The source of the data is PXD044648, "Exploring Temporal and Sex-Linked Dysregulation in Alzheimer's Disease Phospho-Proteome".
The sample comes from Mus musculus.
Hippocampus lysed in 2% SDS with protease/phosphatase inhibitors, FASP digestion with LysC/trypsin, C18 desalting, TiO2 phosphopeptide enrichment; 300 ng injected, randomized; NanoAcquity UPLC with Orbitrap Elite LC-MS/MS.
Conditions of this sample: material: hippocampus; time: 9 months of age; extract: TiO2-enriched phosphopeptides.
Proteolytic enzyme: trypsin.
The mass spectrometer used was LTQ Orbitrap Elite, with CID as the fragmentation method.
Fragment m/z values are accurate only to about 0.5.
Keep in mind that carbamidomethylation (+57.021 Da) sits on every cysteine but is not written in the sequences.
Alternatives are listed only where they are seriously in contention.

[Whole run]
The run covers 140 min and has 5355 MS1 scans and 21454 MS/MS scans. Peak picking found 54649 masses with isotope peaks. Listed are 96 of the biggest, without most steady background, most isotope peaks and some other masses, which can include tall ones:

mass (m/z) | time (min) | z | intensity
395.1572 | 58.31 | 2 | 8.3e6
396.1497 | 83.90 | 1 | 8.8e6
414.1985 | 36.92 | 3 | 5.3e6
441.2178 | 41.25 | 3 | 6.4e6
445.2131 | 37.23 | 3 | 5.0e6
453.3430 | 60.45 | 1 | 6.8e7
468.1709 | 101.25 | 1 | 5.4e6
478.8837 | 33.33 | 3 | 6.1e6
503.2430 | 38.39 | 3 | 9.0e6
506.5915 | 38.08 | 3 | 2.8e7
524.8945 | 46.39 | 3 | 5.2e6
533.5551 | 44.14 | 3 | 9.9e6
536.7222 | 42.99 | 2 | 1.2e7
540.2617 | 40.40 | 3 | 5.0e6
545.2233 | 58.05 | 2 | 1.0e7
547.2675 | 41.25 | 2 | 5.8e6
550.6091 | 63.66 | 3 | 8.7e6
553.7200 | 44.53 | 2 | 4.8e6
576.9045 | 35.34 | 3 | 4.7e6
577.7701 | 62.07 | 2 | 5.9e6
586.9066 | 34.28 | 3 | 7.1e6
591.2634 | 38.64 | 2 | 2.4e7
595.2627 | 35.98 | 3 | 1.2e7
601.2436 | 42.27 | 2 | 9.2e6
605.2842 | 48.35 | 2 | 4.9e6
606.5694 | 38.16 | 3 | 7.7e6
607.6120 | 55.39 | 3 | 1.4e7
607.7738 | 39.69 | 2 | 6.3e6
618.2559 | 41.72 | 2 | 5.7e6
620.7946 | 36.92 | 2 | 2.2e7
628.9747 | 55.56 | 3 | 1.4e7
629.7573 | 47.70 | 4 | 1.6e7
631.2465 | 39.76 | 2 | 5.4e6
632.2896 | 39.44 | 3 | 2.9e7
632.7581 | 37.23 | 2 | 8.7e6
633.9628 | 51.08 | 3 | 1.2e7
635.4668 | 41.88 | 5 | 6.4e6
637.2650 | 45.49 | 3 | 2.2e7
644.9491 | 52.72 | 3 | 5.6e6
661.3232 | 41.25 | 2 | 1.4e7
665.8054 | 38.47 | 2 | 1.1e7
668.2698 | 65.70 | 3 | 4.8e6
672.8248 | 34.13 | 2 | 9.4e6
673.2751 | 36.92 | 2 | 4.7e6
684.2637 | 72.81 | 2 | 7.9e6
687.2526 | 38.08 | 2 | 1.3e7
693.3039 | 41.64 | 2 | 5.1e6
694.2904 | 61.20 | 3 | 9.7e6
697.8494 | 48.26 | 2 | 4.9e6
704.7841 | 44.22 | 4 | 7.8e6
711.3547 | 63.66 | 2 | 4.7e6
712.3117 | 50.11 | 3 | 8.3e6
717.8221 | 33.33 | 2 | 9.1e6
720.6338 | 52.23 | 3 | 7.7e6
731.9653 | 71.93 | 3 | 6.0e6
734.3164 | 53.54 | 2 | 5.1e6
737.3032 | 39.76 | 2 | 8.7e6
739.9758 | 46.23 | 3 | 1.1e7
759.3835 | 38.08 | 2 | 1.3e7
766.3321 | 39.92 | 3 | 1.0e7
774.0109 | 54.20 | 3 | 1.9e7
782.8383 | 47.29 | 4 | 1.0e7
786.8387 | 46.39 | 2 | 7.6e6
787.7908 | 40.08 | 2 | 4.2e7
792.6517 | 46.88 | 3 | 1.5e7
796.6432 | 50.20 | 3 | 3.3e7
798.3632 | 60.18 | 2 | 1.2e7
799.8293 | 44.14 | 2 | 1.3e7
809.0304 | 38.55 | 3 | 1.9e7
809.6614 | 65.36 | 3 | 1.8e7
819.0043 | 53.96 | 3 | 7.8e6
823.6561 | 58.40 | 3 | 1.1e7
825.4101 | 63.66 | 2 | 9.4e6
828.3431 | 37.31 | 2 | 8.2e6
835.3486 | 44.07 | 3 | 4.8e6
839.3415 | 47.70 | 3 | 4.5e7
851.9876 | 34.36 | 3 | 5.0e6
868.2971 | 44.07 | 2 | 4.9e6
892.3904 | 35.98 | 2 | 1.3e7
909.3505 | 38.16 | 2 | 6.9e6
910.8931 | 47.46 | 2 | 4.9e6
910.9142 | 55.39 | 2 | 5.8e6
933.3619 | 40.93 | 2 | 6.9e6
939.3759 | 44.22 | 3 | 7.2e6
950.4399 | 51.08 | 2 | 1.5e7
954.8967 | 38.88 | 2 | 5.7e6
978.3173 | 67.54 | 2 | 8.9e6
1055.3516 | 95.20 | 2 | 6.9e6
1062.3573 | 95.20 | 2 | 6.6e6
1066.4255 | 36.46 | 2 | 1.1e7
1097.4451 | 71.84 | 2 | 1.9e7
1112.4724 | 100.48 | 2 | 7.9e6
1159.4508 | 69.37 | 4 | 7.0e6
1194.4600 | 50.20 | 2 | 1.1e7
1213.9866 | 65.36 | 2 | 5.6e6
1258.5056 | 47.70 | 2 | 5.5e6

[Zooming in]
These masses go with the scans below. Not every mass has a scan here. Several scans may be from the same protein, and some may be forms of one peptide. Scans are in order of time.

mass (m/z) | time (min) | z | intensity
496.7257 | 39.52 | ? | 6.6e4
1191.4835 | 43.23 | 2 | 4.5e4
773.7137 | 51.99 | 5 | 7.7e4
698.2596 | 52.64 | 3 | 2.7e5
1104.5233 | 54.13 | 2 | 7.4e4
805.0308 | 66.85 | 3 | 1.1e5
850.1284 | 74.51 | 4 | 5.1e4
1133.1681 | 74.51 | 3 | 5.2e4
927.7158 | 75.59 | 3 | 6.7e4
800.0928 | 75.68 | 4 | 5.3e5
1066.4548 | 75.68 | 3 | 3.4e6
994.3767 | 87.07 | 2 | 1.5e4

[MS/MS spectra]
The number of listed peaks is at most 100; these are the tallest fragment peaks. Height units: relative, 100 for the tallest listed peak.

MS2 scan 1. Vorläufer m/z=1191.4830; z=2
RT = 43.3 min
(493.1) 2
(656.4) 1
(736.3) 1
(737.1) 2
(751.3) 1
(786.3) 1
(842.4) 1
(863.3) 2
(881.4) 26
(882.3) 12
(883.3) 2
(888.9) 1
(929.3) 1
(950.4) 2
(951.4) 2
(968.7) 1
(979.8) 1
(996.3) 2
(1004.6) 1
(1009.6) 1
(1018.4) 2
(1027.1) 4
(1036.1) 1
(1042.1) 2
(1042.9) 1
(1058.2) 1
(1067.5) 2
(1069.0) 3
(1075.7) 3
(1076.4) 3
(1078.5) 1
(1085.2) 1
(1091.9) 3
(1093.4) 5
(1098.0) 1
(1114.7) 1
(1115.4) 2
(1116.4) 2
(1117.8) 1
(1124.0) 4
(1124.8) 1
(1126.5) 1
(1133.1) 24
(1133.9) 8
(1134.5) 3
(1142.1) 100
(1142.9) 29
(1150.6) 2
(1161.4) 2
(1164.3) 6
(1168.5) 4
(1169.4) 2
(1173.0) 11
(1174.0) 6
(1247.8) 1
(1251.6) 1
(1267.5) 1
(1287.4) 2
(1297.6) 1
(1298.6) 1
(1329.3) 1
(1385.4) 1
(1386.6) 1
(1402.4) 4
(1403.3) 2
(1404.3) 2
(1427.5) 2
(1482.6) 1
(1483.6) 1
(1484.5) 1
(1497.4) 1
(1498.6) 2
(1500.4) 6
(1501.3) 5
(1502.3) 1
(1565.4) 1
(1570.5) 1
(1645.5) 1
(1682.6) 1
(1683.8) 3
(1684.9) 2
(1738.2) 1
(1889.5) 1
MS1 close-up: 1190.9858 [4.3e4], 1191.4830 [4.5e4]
Top hit: AES[Phospho]ESDGQAEETADPQSLHSGR as its M+1 isotope
Reliability: 0.45
Other contenders: AESES[Phospho]DGQAEETADPQSLHSGR as its M+1 isotope - 0.35
The site of the modification is ambiguous.
Matched peaks under the best match: 786.3 (b(8)-H3PO4) | 881.4 (y(8)) | 882.3 (y(8) isotope) | 1067.5 (y(10)) | 1115.4 (b(11)-H3PO4) | 1142.1 (precursor-H3PO4 2+) | 1168.5 (y(11)) | 1169.4 (y(11) isotope) | 1287.4 (b(13)-H3PO4) | 1402.4 (b(14)-H3PO4) | 1403.3 (b(14)-H3PO4 isotope) | 1500.4 (b(14)) | 1501.3 (b(14) isotope)

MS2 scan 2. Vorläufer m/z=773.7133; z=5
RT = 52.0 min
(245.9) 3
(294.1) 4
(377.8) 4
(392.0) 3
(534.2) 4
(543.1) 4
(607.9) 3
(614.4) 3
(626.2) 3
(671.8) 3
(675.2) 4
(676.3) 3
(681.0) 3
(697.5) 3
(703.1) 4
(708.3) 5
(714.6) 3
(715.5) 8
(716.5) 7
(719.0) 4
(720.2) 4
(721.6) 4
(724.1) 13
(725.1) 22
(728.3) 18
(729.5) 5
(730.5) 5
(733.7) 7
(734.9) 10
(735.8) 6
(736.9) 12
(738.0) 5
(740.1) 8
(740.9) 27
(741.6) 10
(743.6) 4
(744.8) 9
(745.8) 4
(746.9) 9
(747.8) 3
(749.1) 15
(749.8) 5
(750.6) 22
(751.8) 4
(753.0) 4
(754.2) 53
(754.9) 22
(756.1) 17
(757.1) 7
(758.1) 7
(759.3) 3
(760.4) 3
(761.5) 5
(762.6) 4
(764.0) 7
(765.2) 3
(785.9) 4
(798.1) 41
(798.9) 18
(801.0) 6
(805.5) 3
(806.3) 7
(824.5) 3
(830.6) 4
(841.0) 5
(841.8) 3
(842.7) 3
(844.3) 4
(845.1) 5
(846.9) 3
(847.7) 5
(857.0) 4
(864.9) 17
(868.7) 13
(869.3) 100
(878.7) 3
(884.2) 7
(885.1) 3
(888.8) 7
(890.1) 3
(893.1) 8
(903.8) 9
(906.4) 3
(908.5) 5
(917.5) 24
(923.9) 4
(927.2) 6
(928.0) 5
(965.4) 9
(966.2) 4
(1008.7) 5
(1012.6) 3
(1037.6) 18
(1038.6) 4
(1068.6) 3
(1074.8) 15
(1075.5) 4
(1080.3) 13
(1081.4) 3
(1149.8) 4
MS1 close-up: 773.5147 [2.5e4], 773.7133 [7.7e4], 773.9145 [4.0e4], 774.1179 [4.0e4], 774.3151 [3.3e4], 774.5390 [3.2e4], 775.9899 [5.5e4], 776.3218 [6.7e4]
Top hit: HSS[Phospho]PHQSEDEEEPRDGPLGEDSERYDEEEEAAK as its M+1 isotope
Reliability: 0.55
Other contenders: HS[Phospho]SPHQSEDEEEPRDGPLGEDSERYDEEEEAAK as its M+1 isotope - 0.20
The site of the modification is ambiguous.
Matched peaks under the best match: 294.1 (b(3)-H3PO4) | 626.2 (b(5)) | 754.2 (precursor-H3PO4 5+) | 798.1 (y(21) 3+) | 965.4 (y(25) 3+) | 1037.6 (y(27) 3+) | 1080.3 (y(28) 3+)

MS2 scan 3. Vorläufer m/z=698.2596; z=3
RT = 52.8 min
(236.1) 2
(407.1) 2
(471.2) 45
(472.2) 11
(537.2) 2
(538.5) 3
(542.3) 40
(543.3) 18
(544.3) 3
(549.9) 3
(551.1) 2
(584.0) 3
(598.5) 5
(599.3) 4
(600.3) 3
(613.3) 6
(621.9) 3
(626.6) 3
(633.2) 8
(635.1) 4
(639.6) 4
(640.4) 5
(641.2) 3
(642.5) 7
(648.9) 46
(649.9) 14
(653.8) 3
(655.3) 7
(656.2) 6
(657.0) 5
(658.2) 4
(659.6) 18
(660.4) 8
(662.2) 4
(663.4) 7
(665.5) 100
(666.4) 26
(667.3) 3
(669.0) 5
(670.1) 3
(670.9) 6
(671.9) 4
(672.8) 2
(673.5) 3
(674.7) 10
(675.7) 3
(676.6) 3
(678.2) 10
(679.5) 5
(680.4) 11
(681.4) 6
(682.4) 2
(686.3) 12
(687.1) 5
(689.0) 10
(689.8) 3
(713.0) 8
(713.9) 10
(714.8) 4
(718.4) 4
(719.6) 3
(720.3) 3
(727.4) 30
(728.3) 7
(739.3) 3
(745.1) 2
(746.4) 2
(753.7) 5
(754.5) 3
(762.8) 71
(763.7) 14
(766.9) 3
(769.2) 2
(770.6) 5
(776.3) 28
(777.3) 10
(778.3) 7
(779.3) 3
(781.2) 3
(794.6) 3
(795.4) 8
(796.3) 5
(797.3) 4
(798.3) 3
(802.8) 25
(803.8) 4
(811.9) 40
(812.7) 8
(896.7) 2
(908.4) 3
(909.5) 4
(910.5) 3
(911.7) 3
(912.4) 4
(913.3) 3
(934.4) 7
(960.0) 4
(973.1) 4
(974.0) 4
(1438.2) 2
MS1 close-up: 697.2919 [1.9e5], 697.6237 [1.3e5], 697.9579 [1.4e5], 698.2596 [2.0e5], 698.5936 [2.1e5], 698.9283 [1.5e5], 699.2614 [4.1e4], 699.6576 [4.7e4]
Top hit: HS[Phospho]SLPT[Phospho]ES[Phospho]DEDIAPAQR
Reliability: 0.50
Other contenders: HSS[Phospho]LPT[Phospho]ES[Phospho]DEDIAPAQR - 0.45
The site of the modification is ambiguous.
Matched peaks under the best match: 407.1 (b(4)-H3PO4) | 471.2 (y(4)) | 472.2 (y(4) isotope) | 542.3 (y(5)) | 543.3 (y(5) isotope) | 613.3 (b(10)-H3PO4 2+) | 655.3 (y(6)) | 662.2 (b(10) 2+) | 665.5 (precursor-H3PO4 3+) | 670.9 (b(11)-H3PO4 2+) | 727.4 (b(12)-H3PO4 2+) | 762.8 (b(13)-H3PO4 2+) | 776.3 (b(12) 2+) | 802.8 (b(13)-H2O 2+ or y(14)-H3PO4 2+) | 811.9 (b(13) 2+) | 912.4 (b(7)) | 913.3 (b(7) isotope)

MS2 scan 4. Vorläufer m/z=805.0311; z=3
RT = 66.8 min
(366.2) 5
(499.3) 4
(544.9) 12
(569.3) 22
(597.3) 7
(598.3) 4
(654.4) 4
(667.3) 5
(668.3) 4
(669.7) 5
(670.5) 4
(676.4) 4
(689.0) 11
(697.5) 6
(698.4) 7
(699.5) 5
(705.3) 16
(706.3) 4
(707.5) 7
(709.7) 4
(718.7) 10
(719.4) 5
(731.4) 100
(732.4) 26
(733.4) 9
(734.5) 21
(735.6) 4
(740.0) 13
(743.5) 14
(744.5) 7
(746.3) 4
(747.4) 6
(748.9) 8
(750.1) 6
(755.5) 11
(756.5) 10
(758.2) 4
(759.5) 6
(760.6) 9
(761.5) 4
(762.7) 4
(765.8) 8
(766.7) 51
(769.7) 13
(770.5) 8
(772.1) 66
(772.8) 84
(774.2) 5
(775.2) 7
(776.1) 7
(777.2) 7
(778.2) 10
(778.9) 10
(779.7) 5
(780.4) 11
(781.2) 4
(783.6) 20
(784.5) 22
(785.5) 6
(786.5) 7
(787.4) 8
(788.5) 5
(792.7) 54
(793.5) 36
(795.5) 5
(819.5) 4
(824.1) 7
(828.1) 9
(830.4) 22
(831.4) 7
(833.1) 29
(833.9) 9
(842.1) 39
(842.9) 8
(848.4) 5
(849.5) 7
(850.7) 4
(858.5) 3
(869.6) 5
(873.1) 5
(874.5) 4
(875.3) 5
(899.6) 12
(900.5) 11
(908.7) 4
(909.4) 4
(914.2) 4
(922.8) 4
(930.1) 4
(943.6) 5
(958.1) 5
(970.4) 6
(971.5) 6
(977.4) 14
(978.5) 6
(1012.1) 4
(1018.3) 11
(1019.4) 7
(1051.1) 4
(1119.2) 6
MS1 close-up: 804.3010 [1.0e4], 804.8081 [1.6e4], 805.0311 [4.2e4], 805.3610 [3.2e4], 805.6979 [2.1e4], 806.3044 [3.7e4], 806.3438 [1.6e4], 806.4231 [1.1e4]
Top hit: VKAS[Phospho]PITNDGEDEFVPSDGLDK
Reliability: 0.85
Matched peaks: 718.7 (b(13) 2+) | 731.4 (y(7)) | 732.4 (y(7) isotope) | 743.5 (b(14)-H3PO4 2+) | 772.8 (precursor-H3PO4 3+) | 792.7 (b(14) 2+ or b(15)-H3PO4 2+) | 830.4 (y(8)) | 831.4 (y(8) isotope) | 833.1 (b(15)-H2O 2+) | 842.1 (b(15) 2+) | 977.4 (y(9)) | 978.5 (y(9) isotope)

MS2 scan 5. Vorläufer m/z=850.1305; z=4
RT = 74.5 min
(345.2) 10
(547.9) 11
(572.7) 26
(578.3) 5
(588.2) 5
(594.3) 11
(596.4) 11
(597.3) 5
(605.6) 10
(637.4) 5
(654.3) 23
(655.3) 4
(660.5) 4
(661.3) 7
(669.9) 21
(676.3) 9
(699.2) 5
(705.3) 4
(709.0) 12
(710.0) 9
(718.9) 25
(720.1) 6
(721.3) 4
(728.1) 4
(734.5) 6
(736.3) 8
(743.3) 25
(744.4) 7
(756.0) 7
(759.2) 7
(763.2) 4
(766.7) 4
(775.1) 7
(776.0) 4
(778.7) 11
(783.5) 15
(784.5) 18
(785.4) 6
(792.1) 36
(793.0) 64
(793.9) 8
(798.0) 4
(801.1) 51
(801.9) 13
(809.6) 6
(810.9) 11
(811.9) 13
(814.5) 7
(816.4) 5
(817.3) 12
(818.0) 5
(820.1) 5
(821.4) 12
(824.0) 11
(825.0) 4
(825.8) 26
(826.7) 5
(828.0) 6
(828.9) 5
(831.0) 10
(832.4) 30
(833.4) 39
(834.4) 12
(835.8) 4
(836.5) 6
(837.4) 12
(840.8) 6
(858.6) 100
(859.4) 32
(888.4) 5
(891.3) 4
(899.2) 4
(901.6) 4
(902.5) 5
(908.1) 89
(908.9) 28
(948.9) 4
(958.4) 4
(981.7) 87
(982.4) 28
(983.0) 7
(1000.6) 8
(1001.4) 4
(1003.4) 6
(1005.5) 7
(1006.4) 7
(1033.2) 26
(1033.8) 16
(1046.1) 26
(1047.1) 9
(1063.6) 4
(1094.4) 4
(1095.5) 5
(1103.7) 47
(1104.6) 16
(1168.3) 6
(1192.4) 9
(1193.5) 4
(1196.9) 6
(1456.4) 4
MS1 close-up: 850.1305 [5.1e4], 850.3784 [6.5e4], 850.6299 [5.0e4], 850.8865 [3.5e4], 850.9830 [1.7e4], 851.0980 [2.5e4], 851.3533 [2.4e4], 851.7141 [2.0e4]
Top hit: VKAS[Phospho]PITNDGEDEFVPSDGLDKDEYAFSSGK
Reliability: 0.95
Matched peaks: 547.9 (b(11)-H3PO4 2+) | 572.7 (y(16) 3+) | 596.4 (y(6)) | 597.3 (y(6) isotope) | 605.6 (b(12)-H3PO4 2+ or y(17) 3+) | 654.3 (b(12) 2+) | 669.9 (b(13)-H3PO4 2+) | 676.3 (b(6)) | 709.0 (y(13) 2+) | 718.9 (b(13) 2+) | 743.3 (b(14)-H3PO4 2+) | 801.1 (y(15)-H2O 2+) | 825.8 (precursor-H3PO4 4+) | 858.6 (y(16) 2+) | 888.4 (y(8)) | 891.3 (b(8)) | 908.1 (y(17) 2+) | 981.7 (y(18) 2+) | 1003.4 (y(9)) | 1006.4 (b(9)) | 1033.8 (y(28) 3+) | 1046.1 (y(19) 2+) | 1063.6 (b(10)) | 1103.7 (y(20) 2+) | 1168.3 (y(21) 2+) | 1192.4 (b(11)) | 1193.5 (b(11) isotope)

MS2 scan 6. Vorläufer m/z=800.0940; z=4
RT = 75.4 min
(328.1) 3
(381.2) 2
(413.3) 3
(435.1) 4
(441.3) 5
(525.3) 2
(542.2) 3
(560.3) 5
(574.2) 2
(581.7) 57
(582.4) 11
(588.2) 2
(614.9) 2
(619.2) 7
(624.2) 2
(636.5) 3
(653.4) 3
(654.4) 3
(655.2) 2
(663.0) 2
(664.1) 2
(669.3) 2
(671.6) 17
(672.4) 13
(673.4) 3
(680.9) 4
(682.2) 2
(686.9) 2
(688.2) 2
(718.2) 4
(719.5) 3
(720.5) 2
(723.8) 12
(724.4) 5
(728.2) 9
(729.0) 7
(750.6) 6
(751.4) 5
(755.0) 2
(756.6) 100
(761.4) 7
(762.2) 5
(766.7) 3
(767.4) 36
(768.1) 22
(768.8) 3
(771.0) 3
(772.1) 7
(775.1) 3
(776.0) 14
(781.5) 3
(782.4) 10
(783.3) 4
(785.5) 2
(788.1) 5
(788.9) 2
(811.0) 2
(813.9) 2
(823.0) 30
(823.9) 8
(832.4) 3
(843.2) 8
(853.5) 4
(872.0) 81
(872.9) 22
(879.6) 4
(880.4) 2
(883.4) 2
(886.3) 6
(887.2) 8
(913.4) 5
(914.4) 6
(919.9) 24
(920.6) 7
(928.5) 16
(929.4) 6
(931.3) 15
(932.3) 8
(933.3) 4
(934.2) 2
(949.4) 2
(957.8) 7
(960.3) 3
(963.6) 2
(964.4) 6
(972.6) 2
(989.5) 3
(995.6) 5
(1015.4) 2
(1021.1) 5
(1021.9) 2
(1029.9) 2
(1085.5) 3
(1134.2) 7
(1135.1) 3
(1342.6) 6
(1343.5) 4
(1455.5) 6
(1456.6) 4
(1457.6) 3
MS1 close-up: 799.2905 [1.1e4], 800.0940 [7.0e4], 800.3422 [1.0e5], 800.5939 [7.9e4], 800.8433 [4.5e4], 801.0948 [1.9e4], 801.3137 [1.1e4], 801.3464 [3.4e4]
Top hit: VDIITEEMPENALPS[Phospho]DEDDKDPNDPYR
Reliability: 0.99
Matched peaks: 328.1 (b(3)) | 435.1 (y(3)) | 441.3 (b(4)) | 542.2 (b(5)) | 581.7 (y(14) 3+) | 653.4 (b(6)-H2O) | 728.2 (b(13) 2+) | 756.6 (y(19) 3+) | 761.4 (y(6)) | 767.4 (y(20)-H3PO4 3+) | 768.1 (b(14)-H2O 2+) | 776.0 (precursor-H3PO4 4+) | 782.4 (b(7)-H2O) | 783.3 (b(7)-H2O isotope) | 823.0 (y(14)-H3PO4 2+) | 872.0 (y(14) 2+) | 879.6 (y(15)-H3PO4 2+) | 928.5 (y(15) 2+) | 931.3 (b(8)) | 932.3 (b(8) isotope) | 1021.1 (y(17) 2+) | 1134.2 (y(19) 2+) | 1342.6 (b(12)) | 1343.5 (b(12) isotope)

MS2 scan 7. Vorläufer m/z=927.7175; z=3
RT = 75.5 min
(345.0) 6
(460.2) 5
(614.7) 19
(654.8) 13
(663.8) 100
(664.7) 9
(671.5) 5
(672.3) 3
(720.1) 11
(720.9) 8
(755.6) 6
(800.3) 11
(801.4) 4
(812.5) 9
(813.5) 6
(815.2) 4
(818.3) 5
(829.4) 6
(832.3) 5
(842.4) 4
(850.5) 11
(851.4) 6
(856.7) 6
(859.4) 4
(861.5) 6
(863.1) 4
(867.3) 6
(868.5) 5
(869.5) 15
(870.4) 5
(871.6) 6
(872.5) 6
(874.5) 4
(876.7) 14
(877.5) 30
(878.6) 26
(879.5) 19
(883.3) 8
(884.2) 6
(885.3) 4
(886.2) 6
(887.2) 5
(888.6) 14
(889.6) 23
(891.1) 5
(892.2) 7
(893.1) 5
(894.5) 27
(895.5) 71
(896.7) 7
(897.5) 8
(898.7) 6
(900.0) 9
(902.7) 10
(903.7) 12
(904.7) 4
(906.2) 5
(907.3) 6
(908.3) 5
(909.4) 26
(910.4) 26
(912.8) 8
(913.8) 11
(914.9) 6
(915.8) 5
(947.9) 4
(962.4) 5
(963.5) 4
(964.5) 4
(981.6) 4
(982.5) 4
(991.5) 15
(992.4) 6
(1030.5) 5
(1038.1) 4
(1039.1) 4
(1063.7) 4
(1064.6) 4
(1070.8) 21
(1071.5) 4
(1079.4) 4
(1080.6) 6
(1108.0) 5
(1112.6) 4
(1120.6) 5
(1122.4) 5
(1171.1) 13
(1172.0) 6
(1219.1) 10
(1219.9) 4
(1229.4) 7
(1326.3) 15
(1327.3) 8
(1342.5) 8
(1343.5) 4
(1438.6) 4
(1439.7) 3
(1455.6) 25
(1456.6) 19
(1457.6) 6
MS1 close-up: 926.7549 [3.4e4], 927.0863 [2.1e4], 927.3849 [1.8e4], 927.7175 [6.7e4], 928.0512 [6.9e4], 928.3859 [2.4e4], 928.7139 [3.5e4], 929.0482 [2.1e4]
Compared with scan 6, the neutral mass is about 416.22 Da lighter. Shared peaks include that scan's b(12). Moved by the same mass, divided by the ion's charge: that scan's y(6) to 345.0 (y(3) here), y(14) 2+ to 663.8 (y(11) 2+ here), y(15) 2+ to 720.1 (y(12) 2+ here).
Top hit: VDIITEEMPENALPS[Phospho]DEDDKDPND
Reliability: 0.99
Matched peaks: 345.0 (y(3)) | 460.2 (y(4)) | 614.7 (y(11)-H3PO4 2+) | 663.8 (y(11) 2+) | 720.1 (y(12) 2+) | 800.3 (b(7)) | 801.4 (b(7) isotope) | 818.3 (y(7)) | 877.5 (y(15) 2+) | 895.5 (precursor-H3PO4 3+) | 991.5 (y(17) 2+) | 1112.6 (b(20)-H3PO4 2+) | 1171.1 (y(20) 2+) | 1229.4 (y(10)) | 1326.3 (y(11)) | 1327.3 (y(11) isotope) | 1342.5 (b(12)) | 1343.5 (b(12) isotope) | 1455.6 (b(13)) | 1456.6 (b(13) isotope)

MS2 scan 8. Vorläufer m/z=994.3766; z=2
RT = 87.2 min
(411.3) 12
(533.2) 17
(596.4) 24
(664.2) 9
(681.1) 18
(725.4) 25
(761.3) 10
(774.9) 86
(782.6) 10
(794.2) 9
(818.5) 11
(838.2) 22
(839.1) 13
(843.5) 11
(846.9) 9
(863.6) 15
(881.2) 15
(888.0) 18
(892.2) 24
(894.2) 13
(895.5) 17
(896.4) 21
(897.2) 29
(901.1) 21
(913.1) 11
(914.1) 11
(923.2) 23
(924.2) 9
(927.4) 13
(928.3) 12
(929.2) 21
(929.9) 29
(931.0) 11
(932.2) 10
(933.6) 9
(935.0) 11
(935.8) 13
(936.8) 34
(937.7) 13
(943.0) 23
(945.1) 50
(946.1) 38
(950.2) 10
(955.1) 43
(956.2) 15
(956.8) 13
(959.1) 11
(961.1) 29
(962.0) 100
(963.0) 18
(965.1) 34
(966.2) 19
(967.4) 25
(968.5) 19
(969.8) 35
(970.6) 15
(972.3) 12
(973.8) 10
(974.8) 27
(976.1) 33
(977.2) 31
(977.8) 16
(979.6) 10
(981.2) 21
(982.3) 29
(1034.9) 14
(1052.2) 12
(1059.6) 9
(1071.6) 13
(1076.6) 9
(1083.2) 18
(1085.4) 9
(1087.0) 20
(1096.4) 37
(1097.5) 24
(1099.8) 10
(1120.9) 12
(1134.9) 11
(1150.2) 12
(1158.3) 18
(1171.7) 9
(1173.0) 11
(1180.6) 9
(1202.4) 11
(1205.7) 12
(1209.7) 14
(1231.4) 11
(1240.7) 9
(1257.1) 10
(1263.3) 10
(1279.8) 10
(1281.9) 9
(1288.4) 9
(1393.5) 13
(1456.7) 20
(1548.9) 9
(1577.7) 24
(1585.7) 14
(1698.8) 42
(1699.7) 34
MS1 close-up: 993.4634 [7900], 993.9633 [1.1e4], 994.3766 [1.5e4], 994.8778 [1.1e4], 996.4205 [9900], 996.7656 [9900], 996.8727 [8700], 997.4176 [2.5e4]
Top hit: [Acetyl]-GS[Phospho]T[Phospho]DTDIEELENATYK
Reliability: 0.45
Other contenders: [Acetyl]-GS[Phospho]TDT[Phospho]DIEELENATYK - 0.30; [Acetyl]-GST[Phospho]DT[Phospho]DIEELENATYK - 0.25
The site of the modification is ambiguous.
Matched peaks under the best match: 411.3 (y(3)) | 596.4 (y(5)) | 664.2 (b(5)) | 681.1 (b(6)-H3PO4) | 725.4 (y(6)) | 761.3 (b(6)-H2O) | 794.2 (b(7)-H3PO4) | 892.2 (b(7)) | 923.2 (b(8)-H3PO4) | 924.2 (b(8)-H3PO4 isotope) | 967.4 (y(8)) | 968.5 (y(8) isotope) | 1052.2 (b(9)-H3PO4) | 1096.4 (y(9)) | 1097.5 (y(9) isotope) | 1150.2 (b(9)) | 1209.7 (y(10)) | 1263.3 (b(10))

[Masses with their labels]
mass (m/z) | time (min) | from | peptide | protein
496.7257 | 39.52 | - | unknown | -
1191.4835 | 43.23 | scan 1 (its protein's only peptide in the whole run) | AES[Phospho]ESDGQAEETADPQSLHSGR as its M+1 isotope (site uncertain) | Eif4g3 (rests on one peptide)
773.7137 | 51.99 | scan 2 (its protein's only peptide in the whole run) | HSS[Phospho]PHQSEDEEEPRDGPLGEDSERYDEEEEAAK as its M+1 isotope (uncertain) | Gys1, if the peptide is right (rests on one peptide)
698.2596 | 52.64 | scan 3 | HS[Phospho]SLPT[Phospho]ES[Phospho]DEDIAPAQR (site uncertain) | Ap3d1
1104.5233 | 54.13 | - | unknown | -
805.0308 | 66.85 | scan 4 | VKAS[Phospho]PITNDGEDEFVPSDGLDK | Top2b
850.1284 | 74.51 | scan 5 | VKAS[Phospho]PITNDGEDEFVPSDGLDKDEYAFSSGK | Top2b
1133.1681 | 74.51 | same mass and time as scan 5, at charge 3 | VKAS[Phospho]PITNDGEDEFVPSDGLDKDEYAFSSGK | Top2b
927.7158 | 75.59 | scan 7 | VDIITEEMPENALPS[Phospho]DEDDKDPND | Ap3d1
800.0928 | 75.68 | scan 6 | VDIITEEMPENALPS[Phospho]DEDDKDPNDPYR | Ap3d1
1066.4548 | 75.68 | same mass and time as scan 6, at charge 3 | VDIITEEMPENALPS[Phospho]DEDDKDPNDPYR | Ap3d1
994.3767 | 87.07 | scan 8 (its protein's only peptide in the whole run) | [Acetyl]-GS[Phospho]T[Phospho]DTDIEELENATYK (site uncertain) | Pde1a (rests on one peptide)

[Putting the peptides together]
- Scans 3, 6 and 7: 3 peptides of AP-3 complex subunit delta-1 (Ap3d1, O54774). These scans cover residues 753-796 of its 1199 residues.
- Scans 4 and 5: 2 peptides of DNA topoisomerase 2-beta (Top2b, Q64511). These scans cover residues 1384-1414 of its 1612 residues.